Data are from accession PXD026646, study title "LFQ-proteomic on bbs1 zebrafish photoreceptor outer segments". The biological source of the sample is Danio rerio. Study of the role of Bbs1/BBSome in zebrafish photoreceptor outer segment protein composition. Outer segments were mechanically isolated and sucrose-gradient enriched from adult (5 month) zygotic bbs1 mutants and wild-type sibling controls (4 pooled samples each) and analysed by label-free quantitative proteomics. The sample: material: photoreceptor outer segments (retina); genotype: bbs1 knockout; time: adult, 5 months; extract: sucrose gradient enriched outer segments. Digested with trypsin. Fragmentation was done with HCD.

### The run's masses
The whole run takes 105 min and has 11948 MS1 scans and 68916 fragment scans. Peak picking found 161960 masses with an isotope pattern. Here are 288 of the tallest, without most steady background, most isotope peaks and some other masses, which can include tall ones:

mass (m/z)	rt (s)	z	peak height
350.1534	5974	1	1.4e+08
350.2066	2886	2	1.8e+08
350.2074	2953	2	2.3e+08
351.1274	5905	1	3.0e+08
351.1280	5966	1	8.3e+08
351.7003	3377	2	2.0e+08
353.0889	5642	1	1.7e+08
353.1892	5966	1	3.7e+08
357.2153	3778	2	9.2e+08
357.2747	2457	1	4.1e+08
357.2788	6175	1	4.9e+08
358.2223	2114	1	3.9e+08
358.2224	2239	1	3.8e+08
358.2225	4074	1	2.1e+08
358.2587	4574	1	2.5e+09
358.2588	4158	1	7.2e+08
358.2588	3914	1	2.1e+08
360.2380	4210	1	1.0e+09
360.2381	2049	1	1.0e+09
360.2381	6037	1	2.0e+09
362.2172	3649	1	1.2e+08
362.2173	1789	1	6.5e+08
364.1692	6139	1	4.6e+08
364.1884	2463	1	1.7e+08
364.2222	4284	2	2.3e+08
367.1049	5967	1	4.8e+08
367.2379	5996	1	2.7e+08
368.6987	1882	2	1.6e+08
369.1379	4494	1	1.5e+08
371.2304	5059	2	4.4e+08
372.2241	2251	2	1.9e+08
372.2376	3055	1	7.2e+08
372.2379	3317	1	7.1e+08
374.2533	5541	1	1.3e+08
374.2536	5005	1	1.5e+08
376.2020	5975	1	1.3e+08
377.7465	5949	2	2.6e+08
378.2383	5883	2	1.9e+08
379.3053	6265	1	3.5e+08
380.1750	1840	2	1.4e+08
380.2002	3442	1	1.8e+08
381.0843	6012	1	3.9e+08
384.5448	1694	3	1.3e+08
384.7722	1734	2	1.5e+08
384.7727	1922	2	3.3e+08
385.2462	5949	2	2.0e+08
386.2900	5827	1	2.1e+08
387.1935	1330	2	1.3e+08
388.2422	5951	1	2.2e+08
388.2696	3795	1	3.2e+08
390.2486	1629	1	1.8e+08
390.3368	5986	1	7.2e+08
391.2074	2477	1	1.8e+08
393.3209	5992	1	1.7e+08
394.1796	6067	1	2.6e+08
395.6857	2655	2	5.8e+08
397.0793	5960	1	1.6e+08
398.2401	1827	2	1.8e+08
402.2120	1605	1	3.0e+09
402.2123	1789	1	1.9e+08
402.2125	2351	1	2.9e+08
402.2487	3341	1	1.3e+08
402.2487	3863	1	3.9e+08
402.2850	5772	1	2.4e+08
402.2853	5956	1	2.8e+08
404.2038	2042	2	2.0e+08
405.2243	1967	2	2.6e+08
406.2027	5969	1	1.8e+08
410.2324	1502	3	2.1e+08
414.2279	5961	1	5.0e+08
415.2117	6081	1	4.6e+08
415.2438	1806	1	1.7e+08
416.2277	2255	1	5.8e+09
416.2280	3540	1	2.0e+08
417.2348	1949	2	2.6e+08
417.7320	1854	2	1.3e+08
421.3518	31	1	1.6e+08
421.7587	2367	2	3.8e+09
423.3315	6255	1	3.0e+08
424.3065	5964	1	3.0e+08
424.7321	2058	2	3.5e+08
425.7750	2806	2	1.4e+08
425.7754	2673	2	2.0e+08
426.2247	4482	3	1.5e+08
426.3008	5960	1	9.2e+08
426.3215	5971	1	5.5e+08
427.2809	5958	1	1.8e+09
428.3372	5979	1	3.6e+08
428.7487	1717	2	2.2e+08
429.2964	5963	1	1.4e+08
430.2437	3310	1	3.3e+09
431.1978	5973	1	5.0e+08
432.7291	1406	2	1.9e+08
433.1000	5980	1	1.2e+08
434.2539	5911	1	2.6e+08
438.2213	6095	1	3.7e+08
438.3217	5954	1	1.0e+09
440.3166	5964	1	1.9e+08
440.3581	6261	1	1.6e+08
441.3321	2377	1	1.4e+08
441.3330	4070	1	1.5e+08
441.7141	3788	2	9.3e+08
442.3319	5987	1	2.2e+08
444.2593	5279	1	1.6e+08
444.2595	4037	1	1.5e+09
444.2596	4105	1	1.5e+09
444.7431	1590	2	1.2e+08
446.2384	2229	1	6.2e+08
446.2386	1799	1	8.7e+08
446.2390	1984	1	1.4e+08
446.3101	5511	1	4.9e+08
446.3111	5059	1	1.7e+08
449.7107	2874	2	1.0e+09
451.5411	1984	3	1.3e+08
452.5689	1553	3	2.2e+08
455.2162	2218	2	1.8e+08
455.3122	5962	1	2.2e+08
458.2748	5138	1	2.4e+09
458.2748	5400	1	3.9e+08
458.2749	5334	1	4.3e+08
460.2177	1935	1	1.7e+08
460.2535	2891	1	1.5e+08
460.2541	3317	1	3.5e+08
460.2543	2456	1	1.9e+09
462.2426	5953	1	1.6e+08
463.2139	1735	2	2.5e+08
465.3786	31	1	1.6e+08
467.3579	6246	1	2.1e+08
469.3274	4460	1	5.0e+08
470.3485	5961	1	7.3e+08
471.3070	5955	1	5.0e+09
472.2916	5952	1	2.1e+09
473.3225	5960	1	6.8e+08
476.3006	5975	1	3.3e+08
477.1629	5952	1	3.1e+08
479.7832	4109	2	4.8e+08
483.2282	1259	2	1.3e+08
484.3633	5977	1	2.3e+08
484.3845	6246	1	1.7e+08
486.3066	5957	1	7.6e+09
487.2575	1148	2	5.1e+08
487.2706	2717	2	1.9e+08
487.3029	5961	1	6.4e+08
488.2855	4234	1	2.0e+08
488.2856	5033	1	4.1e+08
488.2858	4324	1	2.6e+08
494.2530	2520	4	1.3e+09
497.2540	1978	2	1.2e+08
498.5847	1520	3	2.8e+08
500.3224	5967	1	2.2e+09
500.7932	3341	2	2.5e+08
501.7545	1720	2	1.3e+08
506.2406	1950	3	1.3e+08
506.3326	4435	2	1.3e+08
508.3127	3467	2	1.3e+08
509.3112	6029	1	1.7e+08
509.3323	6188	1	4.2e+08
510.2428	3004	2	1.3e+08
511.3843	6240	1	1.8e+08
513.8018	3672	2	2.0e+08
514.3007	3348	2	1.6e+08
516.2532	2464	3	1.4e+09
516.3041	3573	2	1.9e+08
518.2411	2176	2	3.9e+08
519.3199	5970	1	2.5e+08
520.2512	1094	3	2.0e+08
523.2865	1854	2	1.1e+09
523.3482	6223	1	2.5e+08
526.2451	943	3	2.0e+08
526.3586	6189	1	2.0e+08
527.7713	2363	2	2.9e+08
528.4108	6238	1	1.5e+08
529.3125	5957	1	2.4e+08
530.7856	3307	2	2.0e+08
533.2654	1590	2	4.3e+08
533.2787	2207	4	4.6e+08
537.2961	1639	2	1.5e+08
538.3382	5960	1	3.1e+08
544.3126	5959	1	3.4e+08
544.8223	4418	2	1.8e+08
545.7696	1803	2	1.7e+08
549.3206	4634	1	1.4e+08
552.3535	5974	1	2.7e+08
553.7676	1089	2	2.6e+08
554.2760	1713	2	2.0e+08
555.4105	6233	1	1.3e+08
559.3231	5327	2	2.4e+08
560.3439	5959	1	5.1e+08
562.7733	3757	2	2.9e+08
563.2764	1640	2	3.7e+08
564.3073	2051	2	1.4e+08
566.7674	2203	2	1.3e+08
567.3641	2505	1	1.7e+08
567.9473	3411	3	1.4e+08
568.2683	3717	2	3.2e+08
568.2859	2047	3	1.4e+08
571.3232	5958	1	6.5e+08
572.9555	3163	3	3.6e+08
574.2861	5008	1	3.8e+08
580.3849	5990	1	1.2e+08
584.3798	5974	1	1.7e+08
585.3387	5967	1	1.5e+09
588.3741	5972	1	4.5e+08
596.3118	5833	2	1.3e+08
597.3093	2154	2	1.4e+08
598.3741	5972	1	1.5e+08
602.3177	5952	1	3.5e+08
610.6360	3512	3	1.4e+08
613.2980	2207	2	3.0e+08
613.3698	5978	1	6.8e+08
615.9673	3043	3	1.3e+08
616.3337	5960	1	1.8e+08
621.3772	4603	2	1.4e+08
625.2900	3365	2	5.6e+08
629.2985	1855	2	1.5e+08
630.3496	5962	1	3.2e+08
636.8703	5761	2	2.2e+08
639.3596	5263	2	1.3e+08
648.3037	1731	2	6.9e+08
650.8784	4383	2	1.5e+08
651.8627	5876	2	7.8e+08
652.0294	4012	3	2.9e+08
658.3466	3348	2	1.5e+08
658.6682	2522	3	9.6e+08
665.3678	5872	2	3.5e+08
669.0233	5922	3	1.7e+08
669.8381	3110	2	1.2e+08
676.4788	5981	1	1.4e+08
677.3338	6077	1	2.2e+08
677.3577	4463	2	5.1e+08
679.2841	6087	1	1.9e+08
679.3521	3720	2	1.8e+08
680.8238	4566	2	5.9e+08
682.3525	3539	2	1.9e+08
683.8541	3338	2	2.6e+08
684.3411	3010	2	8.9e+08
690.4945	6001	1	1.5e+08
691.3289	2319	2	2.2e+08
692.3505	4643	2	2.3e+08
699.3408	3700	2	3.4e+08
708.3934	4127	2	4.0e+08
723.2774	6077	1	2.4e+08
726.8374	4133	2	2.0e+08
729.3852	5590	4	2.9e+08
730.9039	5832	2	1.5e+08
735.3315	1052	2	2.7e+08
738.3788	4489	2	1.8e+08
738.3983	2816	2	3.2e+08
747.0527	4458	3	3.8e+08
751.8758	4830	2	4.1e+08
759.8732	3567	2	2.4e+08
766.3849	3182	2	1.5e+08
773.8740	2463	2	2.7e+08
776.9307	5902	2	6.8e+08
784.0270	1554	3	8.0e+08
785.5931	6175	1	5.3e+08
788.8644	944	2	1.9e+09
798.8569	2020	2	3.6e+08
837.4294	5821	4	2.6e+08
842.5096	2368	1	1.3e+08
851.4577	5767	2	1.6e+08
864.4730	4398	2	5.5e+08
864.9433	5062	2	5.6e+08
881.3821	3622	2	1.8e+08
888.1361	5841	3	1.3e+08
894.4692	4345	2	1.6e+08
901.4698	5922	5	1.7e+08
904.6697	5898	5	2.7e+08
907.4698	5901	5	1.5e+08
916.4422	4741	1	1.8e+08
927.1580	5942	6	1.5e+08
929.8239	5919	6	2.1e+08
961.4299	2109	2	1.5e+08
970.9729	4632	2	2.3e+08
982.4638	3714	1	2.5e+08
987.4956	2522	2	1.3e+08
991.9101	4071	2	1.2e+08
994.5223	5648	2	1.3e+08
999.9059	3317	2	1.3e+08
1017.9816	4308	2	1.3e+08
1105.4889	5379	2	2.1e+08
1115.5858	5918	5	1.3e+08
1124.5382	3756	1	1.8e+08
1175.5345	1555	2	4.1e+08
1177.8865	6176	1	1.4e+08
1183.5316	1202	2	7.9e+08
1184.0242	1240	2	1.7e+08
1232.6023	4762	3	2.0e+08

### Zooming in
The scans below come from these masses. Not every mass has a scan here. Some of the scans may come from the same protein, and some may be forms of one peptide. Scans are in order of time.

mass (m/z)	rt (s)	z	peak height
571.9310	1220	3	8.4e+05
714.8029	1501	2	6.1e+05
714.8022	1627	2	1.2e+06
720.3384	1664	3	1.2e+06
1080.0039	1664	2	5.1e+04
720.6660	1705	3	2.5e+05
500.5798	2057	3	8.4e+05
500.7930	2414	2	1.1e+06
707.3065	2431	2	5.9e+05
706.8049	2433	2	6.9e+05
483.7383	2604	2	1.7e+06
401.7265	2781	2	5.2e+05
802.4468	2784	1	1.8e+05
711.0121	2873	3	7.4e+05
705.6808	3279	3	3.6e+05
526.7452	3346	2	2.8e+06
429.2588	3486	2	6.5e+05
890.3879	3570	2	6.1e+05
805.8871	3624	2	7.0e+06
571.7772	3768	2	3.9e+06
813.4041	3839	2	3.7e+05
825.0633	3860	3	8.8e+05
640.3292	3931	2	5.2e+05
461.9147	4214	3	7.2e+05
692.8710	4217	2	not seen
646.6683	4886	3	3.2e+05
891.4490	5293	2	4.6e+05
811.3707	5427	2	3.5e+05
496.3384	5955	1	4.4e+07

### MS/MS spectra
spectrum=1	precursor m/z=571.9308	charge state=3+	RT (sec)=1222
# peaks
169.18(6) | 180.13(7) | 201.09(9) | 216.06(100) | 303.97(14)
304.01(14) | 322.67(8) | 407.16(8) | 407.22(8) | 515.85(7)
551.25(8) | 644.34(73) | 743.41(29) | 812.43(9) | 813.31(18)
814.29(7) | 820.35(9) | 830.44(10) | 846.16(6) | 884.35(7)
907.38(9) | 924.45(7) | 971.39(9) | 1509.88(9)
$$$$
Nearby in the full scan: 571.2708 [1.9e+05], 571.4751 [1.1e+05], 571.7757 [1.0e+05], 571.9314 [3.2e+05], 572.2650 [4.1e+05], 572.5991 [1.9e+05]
Annotated peaks: 551.25 y4, 813.31 y6, 407.16 y6 2+, 884.35 y7, 971.39 y8, 644.34 b6, 322.67 b6 2+, 743.41 b7, 830.44 b8, 820.35 y7-CH4SO, 812.43 b8-H2O
Putative peptide: LRGTTDVSADM(+15.99)QEM(+15.99)K, 90%
From: Solute carrier family 2 member 1b (slc2a1b, F1R0Q1)

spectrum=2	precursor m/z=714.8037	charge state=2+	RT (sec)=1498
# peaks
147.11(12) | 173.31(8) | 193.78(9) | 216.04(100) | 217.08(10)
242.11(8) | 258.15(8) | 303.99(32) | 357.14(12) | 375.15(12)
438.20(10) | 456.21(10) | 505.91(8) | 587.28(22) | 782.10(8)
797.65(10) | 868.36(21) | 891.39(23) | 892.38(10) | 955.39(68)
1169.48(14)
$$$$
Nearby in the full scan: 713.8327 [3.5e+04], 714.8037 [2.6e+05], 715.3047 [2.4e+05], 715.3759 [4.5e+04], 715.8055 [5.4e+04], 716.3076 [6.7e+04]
Annotated peaks: 147.11 y1, 868.36 y7, 955.39 y8, 1169.48 y10, 375.15 b4, 891.39 y8-CH4SO, 242.11 b3-H2O, 357.14 b4-H2O, 456.21 b5-H2O, 258.15 VSA internal
Putative peptide: GTTDVSADMQEM(+15.99)K, 45%; GTTDVSADM(+15.99)QEMK, 45%
From: Solute carrier family 2 member 1b (slc2a1b, F1R0Q1)

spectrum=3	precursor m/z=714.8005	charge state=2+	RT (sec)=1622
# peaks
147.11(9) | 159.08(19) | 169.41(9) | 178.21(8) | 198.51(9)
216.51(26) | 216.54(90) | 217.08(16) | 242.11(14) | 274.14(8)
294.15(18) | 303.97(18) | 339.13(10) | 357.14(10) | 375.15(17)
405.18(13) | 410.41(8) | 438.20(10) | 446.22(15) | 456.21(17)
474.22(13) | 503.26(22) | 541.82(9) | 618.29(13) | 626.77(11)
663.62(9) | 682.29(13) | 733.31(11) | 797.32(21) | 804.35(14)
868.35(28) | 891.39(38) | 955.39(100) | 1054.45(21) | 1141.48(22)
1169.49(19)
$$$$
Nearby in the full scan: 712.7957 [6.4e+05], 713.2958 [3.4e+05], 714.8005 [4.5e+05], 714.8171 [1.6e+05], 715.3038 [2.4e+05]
Annotated peaks: 147.11 y1, 294.15 y2, 682.29 y5, 797.32 y6, 868.35 y7, 955.39 y8, 1054.45 y9, 1169.49 y10, 159.08 b2, 375.15 b4, 474.22 b5, 405.18 y3-H2O, 618.29 y5-CH4SO, 891.39 y8-CH4SO, 626.77 y11-H2O 2+, 242.11 b3-H2O, 357.14 b4-H2O, 456.21 b5-H2O, 446.22 a5, 217.08 TD internal
Putative peptide: GTTDVSADMQEM(+15.99)K, 98%
From: Solute carrier family 2 member 1b (slc2a1b, F1R0Q1)

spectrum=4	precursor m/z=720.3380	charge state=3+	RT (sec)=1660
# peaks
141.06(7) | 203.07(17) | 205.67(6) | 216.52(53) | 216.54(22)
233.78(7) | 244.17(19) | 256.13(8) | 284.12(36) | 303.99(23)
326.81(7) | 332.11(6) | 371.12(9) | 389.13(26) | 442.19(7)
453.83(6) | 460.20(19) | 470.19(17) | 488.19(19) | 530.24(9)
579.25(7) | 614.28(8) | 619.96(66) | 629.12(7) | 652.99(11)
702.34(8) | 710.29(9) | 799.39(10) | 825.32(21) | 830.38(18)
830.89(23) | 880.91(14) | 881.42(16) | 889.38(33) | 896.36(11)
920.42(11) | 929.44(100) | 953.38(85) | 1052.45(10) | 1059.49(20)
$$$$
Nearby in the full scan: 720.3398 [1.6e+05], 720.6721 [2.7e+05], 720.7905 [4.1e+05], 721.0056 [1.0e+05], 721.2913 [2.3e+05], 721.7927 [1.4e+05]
Annotated peaks: 244.17 y2, 1059.49 y9, 530.24 y9 2+, 830.38 y15 2+, 880.91 y16 2+, 929.44 y17 2+, 619.96 y17 3+, 652.99 y18 3+, 203.07 b2, 920.42 y17-H2O 2+, 284.12 b3-H2O, 830.89 y15 2+ M+1
Putative peptide: DSVPTANGETKPEEETETPK, 90%
From: High mobility group nucleosome-binding domain-containing protein 3 (hmgn3, Q5U381)
Likely interfering peptide: GTDDVGADM(+15.99)QEMR [z=2] - 389.13 b4, 488.19 b5, 825.32 y6, 896.36 y7, 953.38 y8, 1052.45 y9

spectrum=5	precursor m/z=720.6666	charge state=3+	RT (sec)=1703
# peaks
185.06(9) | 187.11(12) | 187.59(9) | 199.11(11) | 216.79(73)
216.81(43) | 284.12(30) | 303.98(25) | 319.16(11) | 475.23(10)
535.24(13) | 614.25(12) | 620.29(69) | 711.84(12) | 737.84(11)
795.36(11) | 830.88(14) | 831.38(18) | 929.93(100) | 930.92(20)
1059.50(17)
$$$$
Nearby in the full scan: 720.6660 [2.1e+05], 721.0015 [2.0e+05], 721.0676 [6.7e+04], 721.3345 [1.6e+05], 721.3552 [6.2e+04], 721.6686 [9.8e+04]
Against scan 4, the neutral mass is about 0.99 Da heavier. Shared peaks include scan 4's y9. Shifted by that mass, divided by the ion's charge: scan 4's y15 2+ to 830.88, y17 2+ to 929.93, y17 3+ to 620.29.
Annotated peaks: 1059.50 y9, 737.84 y13 2+, 795.36 y14 2+, 830.88 y15 2+, 929.93 y17 2+, 620.29 y17 3+, 185.06 b2-H2O, 284.12 b3-H2O, 831.38 y15 2+ M+1
Putative peptide: DSVPTAN(+0.98)GETKPEEETETPK, 85%
From: High mobility group nucleosome-binding domain-containing protein 3 (hmgn3, Q5U381)

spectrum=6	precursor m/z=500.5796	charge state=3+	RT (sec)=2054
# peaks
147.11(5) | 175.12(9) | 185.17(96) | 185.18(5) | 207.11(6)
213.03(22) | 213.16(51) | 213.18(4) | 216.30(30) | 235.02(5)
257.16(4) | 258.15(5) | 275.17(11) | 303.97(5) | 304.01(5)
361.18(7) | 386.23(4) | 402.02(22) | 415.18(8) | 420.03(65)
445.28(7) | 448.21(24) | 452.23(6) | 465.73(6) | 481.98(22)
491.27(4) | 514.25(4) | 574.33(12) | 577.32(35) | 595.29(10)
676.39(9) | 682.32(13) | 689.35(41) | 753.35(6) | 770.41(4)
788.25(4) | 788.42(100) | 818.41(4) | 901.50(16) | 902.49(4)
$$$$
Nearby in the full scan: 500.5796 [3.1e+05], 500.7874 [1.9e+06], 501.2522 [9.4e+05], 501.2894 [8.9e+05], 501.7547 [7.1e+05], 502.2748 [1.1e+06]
Annotated peaks: 175.12 y1, 361.18 y3, 448.21 y4, 595.29 y5, 682.32 y6, 753.35 y7, 452.23 b4, 818.41 b8
Putative peptide: SLHNPPTASFSADR, 90%
From: Kynurenine/alpha-aminoadipate aminotransferase, mitochondrial isoform X1 (aadat, A0AC58G314)
Likely interfering peptide: VLVDEAVQK [z=2] - 147.11 y1, 213.16 b2, 275.17 y2, 445.28 y4, 689.35 y6, 788.42 y7, 901.50 y8

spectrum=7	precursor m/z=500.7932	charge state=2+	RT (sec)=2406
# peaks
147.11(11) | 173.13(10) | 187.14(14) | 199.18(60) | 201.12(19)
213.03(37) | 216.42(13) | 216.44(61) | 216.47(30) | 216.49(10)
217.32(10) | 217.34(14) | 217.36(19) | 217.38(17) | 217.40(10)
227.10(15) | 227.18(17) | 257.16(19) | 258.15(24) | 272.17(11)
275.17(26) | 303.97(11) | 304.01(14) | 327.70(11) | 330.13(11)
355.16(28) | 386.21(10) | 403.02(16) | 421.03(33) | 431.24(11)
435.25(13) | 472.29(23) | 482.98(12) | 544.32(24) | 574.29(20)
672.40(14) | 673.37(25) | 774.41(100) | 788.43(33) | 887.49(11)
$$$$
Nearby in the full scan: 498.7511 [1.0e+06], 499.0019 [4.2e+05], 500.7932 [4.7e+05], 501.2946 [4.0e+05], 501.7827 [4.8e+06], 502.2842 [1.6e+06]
Annotated peaks: 431.24 y3, 544.32 y4, 673.37 y5, 774.41 y6, 887.49 y7, 227.18 b2, 435.25 y7-H2O 2+, 199.18 a2
Putative peptide: LLTELQQR, 99%
From: Kynurenine/alpha-aminoadipate aminotransferase, mitochondrial isoform X1 (aadat, A0AC58G314)

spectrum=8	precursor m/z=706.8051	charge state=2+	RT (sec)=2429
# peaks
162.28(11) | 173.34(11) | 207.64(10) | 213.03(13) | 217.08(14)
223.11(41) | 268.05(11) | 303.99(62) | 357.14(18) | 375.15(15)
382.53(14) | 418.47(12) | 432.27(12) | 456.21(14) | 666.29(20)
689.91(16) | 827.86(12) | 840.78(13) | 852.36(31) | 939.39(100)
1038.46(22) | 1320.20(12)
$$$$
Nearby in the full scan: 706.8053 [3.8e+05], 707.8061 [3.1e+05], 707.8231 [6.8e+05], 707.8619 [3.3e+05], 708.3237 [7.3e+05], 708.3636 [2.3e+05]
Compared with scan 3, the neutral mass is about 15.99 Da lighter. Shared peaks include that scan's b4. Moved by the same mass: that scan's y5 to 666.29, y7 to 852.36, y8 to 939.39, y9 to 1038.46.
Annotated peaks: 666.29 y5, 852.36 y7, 939.39 y8, 1038.46 y9, 375.15 b4, 357.14 b4-H2O, 456.21 b5-H2O, 217.08 TD internal
Putative peptide: GTTDVSADMQEMK, 90%
From: Solute carrier family 2 member 1b (slc2a1b, F1R0Q1)

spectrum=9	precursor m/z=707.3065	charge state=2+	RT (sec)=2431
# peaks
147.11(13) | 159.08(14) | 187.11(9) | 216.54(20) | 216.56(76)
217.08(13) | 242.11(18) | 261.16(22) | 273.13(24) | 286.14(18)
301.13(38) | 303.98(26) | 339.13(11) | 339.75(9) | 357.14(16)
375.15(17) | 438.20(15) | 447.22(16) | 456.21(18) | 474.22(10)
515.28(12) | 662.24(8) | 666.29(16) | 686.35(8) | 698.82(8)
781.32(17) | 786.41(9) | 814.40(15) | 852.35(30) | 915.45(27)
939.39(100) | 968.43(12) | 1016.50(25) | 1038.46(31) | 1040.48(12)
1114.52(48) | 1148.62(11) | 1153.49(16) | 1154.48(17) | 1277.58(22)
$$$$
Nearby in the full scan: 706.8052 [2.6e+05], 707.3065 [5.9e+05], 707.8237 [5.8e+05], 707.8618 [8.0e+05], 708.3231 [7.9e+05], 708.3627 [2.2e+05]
Annotated peaks: 147.11 y1, 666.29 y5, 781.32 y6, 852.35 y7, 939.39 y8, 1038.46 y9, 1153.49 y10, 159.08 b2, 375.15 b4, 474.22 b5, 242.11 b3-H2O, 357.14 b4-H2O, 456.21 b5-H2O, 1154.48 y10 M+1
Putative peptide: GTTDVSADMQEMK selected as M+1, 99%
From: Solute carrier family 2 member 1b (slc2a1b, F1R0Q1)

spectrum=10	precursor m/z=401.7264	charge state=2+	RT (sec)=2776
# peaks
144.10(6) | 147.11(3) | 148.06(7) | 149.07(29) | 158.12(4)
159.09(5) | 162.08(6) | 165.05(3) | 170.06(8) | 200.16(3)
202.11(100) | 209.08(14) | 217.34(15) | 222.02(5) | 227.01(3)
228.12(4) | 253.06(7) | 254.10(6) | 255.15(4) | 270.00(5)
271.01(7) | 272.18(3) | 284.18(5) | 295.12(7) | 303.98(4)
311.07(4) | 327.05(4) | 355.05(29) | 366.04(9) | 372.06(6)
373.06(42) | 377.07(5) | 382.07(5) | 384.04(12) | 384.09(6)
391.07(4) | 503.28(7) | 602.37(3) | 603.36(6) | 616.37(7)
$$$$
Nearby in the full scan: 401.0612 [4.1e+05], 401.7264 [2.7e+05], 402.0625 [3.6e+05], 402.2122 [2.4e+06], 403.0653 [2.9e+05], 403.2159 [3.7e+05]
Annotated peaks: 147.11 y1, 503.28 y5, 616.37 y6, 272.18 a2, 159.09 immonium W
Putative peptide: WLADAVK, 90%
From: Sulfurtransferase (mpst, A4QP04)

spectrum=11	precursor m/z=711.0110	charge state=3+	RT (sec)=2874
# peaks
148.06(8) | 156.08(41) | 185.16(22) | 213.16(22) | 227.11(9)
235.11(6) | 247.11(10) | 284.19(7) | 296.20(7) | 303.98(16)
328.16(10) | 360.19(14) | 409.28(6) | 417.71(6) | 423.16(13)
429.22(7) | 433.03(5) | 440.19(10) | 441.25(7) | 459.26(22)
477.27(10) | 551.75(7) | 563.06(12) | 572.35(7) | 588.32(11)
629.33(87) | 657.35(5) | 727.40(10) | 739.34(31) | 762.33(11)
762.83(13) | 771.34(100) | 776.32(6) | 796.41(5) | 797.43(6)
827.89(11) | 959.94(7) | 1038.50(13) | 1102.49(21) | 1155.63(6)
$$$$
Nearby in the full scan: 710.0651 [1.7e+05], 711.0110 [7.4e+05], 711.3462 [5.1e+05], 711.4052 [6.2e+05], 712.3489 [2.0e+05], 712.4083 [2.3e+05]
Annotated peaks: 776.32 y6, 1102.49 y10, 551.75 y10 2+, 771.34 y15 2+, 827.89 y16 2+, 959.94 y18 2+, 213.16 b2, 477.27 b4, 1038.50 y10-CH4SO, 739.34 y15-CH4SO 2+, 762.33 y15-H2O 2+, 762.83 y15-NH3 2+, 459.26 b4-H2O, 572.35 b5-H2O, 185.16 a2, 440.19 PNGGN internal
Putative peptide: VLYTIPNGGNPTGASM(+15.99)THER, 90%
From: Kynurenine/alpha-aminoadipate aminotransferase, mitochondrial isoform X1 (aadat, A0AC58G314)

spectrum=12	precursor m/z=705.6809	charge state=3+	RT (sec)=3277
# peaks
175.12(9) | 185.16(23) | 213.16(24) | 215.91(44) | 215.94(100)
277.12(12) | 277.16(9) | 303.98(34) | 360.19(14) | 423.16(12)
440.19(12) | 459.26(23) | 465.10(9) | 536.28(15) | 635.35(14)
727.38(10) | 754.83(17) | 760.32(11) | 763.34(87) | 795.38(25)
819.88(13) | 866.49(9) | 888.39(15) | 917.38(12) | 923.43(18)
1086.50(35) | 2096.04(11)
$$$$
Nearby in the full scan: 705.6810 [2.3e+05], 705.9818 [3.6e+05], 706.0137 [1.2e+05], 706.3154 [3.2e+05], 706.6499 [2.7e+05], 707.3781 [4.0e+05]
Compared with scan 11, the neutral mass is about 15.99 Da lighter. Recurring here: that scan's b2. Moved by the same mass, divided by the ion's charge: scan 11's y10 to 1086.50, y15 2+ to 763.34, y16 2+ to 819.88.
Annotated peaks: 175.12 y1, 888.39 y8, 1086.50 y10, 763.34 y15 2+, 819.88 y16 2+, 213.16 b2, 754.83 y15-NH3 2+, 459.26 b4-H2O, 185.16 a2, 440.19 PNGGN internal
Putative peptide: VLYTIPNGGNPTGASMTHER, 90%
From: Kynurenine/alpha-aminoadipate aminotransferase, mitochondrial isoform X1 (aadat, A0AC58G314)

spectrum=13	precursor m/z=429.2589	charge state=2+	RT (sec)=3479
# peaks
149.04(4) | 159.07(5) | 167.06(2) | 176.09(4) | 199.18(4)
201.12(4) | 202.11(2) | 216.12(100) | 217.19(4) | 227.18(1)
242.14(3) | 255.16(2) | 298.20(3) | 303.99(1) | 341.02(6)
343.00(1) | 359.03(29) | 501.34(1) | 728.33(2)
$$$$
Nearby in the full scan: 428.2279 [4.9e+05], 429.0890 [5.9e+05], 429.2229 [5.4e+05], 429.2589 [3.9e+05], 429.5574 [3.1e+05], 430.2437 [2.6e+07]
Annotated peaks: 501.34 y5, 201.12 a2
Putative peptide: DLQLLAGK, 60%
From: Apolipoprotein Eb (apoeb, O42364), if the peptide is right

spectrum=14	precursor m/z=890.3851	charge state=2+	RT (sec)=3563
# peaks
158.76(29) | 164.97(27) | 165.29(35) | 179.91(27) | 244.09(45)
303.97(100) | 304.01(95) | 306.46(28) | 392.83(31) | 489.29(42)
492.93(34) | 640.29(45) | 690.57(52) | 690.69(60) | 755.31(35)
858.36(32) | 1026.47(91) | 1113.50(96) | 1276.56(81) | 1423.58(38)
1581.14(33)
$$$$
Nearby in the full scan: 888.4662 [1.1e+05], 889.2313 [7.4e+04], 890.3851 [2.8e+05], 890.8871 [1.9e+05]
Annotated peaks: 489.29 y3, 640.29 y4, 755.31 y5, 1026.47 y8, 1113.50 y9, 1276.56 y10, 1423.58 y11, 244.09 b3
Putative peptide: GADIM(+15.99)YSGTIDC(+47.98)WRK, 85%
From: ADP/ATP translocase (slc25a5, Q8JHI0)

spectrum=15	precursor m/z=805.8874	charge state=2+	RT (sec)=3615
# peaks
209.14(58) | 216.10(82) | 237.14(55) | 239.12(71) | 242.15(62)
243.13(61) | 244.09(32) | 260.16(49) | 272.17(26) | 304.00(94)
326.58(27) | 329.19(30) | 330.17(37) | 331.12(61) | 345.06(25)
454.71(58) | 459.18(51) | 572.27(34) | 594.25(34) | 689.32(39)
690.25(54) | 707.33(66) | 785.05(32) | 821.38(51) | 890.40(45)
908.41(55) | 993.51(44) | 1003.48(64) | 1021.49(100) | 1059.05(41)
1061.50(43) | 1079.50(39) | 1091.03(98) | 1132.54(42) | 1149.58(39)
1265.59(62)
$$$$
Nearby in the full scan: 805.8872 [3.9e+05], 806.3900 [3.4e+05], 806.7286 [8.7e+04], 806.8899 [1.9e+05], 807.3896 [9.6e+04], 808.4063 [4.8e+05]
Annotated peaks: 260.16 y2, 239.12 b2, 594.25 b5, 707.33 b6, 821.38 b7, 908.41 b8, 454.71 b8 2+, 1021.49 b9, 242.15 y2-H2O, 243.13 y2-NH3, 330.17 y3-NH3, 572.27 y6-H2O, 689.32 b6-H2O, 890.40 b8-H2O, 1003.48 b9-H2O, 1132.54 b11-NH3, 216.10 SQ internal, 244.09 GAD internal, 331.12 DSQ internal
Putative peptide: HTPEELNSLGADSQL, 99%
From: Solute carrier family 2 member 1b (slc2a1b, F1R0Q1)

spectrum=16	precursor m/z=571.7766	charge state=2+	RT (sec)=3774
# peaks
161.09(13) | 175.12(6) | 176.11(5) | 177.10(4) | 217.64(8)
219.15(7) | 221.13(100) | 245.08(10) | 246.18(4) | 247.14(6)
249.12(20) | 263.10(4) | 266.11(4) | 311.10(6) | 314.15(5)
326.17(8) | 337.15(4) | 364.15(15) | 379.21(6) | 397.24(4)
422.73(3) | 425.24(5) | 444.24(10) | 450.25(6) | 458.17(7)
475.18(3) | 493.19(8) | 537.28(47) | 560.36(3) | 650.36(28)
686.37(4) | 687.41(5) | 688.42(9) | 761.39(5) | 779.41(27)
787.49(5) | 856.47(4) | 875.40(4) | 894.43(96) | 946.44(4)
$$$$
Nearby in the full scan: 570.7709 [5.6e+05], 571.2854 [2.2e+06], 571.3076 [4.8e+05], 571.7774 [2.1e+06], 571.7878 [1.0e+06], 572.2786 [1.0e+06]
Annotated peaks: 175.12 y1, 379.21 y3, 450.25 y4, 537.28 y5, 650.36 y6, 779.41 y7, 894.43 y8, 249.12 b2, 364.15 b3, 493.19 b4, 761.39 y7-H2O, 475.18 b4-H2O, 221.13 a2, 245.08 DE internal, 263.10 FD internal
Putative peptide: TFDEISAGFR, 99%
From: Solute carrier family 2 member 1b (slc2a1b, F1R0Q1)

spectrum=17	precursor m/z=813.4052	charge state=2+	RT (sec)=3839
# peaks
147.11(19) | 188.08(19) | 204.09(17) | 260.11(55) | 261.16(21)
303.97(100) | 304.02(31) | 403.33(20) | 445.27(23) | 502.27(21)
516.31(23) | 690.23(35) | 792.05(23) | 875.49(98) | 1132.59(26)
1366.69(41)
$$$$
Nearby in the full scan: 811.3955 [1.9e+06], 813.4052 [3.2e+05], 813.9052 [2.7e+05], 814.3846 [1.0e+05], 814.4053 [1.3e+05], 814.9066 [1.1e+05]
Annotated peaks: 147.11 y1, 261.16 y2, 445.27 y4, 516.31 y5, 875.49 y8, 1132.59 y10, 1366.69 y12, 260.11 b2, 502.27 PYVAA internal
Putative peptide: VC(+57.02)SFEQPYVAAINK, 99%
From: Guanine nucleotide-binding protein subunit alpha (gna11a, B3DI16)

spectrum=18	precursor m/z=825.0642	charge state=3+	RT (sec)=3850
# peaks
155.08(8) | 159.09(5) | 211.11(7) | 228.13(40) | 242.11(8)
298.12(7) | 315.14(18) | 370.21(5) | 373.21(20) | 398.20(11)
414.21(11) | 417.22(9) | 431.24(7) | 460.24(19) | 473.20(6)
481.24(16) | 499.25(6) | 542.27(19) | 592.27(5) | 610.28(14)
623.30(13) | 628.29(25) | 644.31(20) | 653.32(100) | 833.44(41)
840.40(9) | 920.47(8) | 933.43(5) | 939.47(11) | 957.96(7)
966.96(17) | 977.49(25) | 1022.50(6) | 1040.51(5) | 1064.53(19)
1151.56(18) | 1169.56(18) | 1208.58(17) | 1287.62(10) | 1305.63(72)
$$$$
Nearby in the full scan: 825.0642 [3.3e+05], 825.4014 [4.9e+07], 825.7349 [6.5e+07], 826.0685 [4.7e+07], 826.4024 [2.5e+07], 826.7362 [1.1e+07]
Annotated peaks: 373.21 y6 2+, 460.24 y8 2+, 966.96 y16 2+, 228.13 b2, 628.29 b6, 957.96 y16-H2O 2+, 211.11 b2-NH3, 610.28 b6-H2O
Putative peptide: QVQANSEYYNLLMSSGLDERR, 70%
From: Period circadian protein homolog 3 isoform X1 (per3, A0AC58GR18), if the peptide is right

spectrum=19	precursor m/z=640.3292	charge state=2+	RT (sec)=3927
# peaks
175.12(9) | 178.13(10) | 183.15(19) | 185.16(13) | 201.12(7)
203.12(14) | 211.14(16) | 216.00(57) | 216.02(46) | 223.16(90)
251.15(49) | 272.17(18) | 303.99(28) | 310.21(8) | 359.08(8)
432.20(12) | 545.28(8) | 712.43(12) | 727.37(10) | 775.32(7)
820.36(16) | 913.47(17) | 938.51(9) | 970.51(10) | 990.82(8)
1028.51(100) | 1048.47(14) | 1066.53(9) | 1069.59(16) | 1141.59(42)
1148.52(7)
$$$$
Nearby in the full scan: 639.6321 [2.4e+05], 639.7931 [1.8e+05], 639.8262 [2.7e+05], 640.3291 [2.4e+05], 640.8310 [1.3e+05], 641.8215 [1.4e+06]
Annotated peaks: 175.12 y1, 727.37 y5, 1028.51 y8, 1141.59 y9, 251.15 b2, 223.16 a2
Putative peptide: HIDSVIEFYR selected as M+1, 99%
From: Kynurenine/alpha-aminoadipate aminotransferase, mitochondrial isoform X1 (aadat, A0AC58G314)

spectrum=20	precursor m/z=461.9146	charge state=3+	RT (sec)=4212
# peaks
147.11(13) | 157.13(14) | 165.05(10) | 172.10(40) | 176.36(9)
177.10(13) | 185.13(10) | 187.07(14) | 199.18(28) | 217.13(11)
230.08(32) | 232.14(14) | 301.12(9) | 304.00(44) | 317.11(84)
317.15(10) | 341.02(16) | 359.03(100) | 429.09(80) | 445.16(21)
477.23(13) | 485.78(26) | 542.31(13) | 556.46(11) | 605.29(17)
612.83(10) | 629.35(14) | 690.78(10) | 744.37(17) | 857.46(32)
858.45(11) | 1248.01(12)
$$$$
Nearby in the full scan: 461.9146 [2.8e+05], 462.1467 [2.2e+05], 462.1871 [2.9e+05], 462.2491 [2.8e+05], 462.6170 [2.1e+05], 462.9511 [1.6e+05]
Annotated peaks: 147.11 y1, 629.35 y5, 744.37 y6, 857.46 y7, 485.78 y8 2+, 542.31 y9 2+, 230.08 b3, 301.12 b4
Putative peptide: GGDALLLDHTLMK, 99%
From: Kynurenine/alpha-aminoadipate aminotransferase, mitochondrial isoform X1 (aadat, A0AC58G314)

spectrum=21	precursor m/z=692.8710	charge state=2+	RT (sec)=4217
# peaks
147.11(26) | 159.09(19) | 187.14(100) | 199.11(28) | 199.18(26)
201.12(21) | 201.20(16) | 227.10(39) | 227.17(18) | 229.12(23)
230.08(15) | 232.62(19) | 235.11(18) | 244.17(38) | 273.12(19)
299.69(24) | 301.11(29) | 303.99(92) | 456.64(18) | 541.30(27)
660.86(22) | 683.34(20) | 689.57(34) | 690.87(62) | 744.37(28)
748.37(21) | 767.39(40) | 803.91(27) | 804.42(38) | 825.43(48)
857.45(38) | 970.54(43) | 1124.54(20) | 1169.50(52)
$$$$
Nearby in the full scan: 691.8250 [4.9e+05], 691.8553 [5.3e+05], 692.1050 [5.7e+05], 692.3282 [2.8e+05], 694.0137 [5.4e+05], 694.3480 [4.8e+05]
Annotated peaks: 147.11 y1, 744.37 y6, 857.45 y7, 970.54 y8, 301.11 b4, 273.12 a4
Putative peptide: GGDALLLDHTLMK selected as M+1, 99%
From: Kynurenine/alpha-aminoadipate aminotransferase, mitochondrial isoform X1 (aadat, A0AC58G314)

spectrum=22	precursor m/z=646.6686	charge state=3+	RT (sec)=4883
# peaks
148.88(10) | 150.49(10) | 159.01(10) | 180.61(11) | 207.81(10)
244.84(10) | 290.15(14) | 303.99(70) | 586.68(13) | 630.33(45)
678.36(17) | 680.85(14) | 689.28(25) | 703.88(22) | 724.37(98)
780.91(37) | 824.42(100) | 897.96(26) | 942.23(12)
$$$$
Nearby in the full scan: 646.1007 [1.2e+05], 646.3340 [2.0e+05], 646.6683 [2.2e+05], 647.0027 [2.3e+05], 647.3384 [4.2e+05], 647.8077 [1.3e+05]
Annotated peaks: 678.36 y5, 630.33 y10 2+, 680.85 y11 2+, 724.37 y12 2+, 780.91 y13 2+, 824.42 y14 2+, 897.96 y15 2+, 290.15 b3
Putative peptide: AAFSLSTPQQIDEAFRR selected as M+1, 90%
From: Kynurenine/alpha-aminoadipate aminotransferase, mitochondrial isoform X1 (aadat, A0AC58G314)

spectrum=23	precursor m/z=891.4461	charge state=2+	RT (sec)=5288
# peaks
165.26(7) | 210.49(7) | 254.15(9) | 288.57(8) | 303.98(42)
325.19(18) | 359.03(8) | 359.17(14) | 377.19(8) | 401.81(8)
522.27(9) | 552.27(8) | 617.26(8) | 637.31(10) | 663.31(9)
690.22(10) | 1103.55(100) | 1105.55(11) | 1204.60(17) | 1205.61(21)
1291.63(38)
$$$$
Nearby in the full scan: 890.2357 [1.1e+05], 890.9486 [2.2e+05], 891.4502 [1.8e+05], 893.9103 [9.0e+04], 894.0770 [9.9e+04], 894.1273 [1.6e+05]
Annotated peaks: 522.27 y4, 1103.55 y9, 552.27 y9 2+, 1204.60 y10, 1291.63 y11, 377.19 b4, 637.31 y11-H2O 2+, 359.17 b4-H2O, 1205.61 y10 M+1
Putative peptide: AAFSLSTPQQIDEAFR selected as M+1, 90%
From: Kynurenine/alpha-aminoadipate aminotransferase, mitochondrial isoform X1 (aadat, A0AC58G314)

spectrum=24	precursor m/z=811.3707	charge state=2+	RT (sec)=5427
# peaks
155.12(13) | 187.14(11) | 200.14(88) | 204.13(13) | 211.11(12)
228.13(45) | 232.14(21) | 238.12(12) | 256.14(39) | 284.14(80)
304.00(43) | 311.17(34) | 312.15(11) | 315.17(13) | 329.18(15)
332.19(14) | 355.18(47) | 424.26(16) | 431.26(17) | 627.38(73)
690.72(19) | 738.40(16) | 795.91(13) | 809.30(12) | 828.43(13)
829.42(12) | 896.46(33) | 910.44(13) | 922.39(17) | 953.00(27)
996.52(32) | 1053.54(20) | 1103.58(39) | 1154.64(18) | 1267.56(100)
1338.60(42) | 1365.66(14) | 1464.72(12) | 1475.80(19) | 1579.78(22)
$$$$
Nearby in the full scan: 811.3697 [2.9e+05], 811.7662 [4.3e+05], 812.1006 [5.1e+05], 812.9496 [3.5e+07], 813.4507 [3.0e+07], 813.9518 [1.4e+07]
Annotated peaks: 232.14 y2, 809.30 y7, 922.39 y8, 1267.56 y11, 1338.60 y12, 284.14 b2, 355.18 b3, 256.14 a2
Putative peptide: PWAPTFLSMDEDGR, 80%
From: Kynurenine/alpha-aminoadipate aminotransferase, mitochondrial isoform X1 (aadat, A0AC58G314), if the peptide is right

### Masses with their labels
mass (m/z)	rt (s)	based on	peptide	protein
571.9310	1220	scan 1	LRGTTDVSADM(+15.99)QEM(+15.99)K	slc2a1b
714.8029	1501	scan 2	GTTDVSADMQEM(+15.99)K (site uncertain)	slc2a1b
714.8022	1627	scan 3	GTTDVSADMQEM(+15.99)K	slc2a1b
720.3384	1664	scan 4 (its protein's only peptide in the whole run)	DSVPTANGETKPEEETETPK	hmgn3 (rests on one peptide)
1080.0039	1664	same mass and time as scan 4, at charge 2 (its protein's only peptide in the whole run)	DSVPTANGETKPEEETETPK	hmgn3 (rests on one peptide)
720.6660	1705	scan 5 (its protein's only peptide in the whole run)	DSVPTAN(+0.98)GETKPEEETETPK	hmgn3 (rests on one peptide)
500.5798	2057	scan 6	SLHNPPTASFSADR	aadat
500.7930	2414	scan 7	LLTELQQR	aadat
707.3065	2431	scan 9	GTTDVSADMQEMK selected as M+1	slc2a1b
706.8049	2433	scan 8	GTTDVSADMQEMK	slc2a1b
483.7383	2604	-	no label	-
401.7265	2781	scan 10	WLADAVK	mpst
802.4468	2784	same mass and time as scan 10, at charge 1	WLADAVK	mpst
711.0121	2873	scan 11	VLYTIPNGGNPTGASM(+15.99)THER	aadat
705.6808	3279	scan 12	VLYTIPNGGNPTGASMTHER	aadat
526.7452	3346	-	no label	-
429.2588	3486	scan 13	DLQLLAGK (uncertain)	apoeb, if the peptide is right
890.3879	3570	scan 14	GADIM(+15.99)YSGTIDC(+47.98)WRK	slc25a5
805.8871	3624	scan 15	HTPEELNSLGADSQL	slc2a1b
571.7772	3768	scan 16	TFDEISAGFR	slc2a1b
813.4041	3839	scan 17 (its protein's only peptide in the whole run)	VC(+57.02)SFEQPYVAAINK	gna11a (rests on one peptide)
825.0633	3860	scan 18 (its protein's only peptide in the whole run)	QVQANSEYYNLLMSSGLDERR (uncertain)	per3, if the peptide is right (rests on one peptide)
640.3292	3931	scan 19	HIDSVIEFYR selected as M+1	aadat
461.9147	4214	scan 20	GGDALLLDHTLMK	aadat
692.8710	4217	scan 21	GGDALLLDHTLMK selected as M+1	aadat
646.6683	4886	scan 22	AAFSLSTPQQIDEAFRR selected as M+1	aadat
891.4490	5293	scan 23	AAFSLSTPQQIDEAFR selected as M+1	aadat
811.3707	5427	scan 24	PWAPTFLSMDEDGR (uncertain)	aadat, if the peptide is right
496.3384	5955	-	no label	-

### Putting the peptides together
- Scans 1, 2, 3, 8, 9, 15 and 16: 4 peptides of Solute carrier family 2 member 1b (slc2a1b, F1R0Q1). These scans cover residues 230-244, 458-467 and 475-489 of its 489 residues.
- Scans 6, 7, 11, 12, 19, 20, 21, 22 and 23: 7 peptides of Kynurenine/alpha-aminoadipate aminotransferase, mitochondrial isoform X1 (aadat, A0AC58G314). These scans cover residues 21-28, 57-69, 93-106, 188-207, 313-322 and 395-411 of its 420 residues. Scan 24 may belong here too.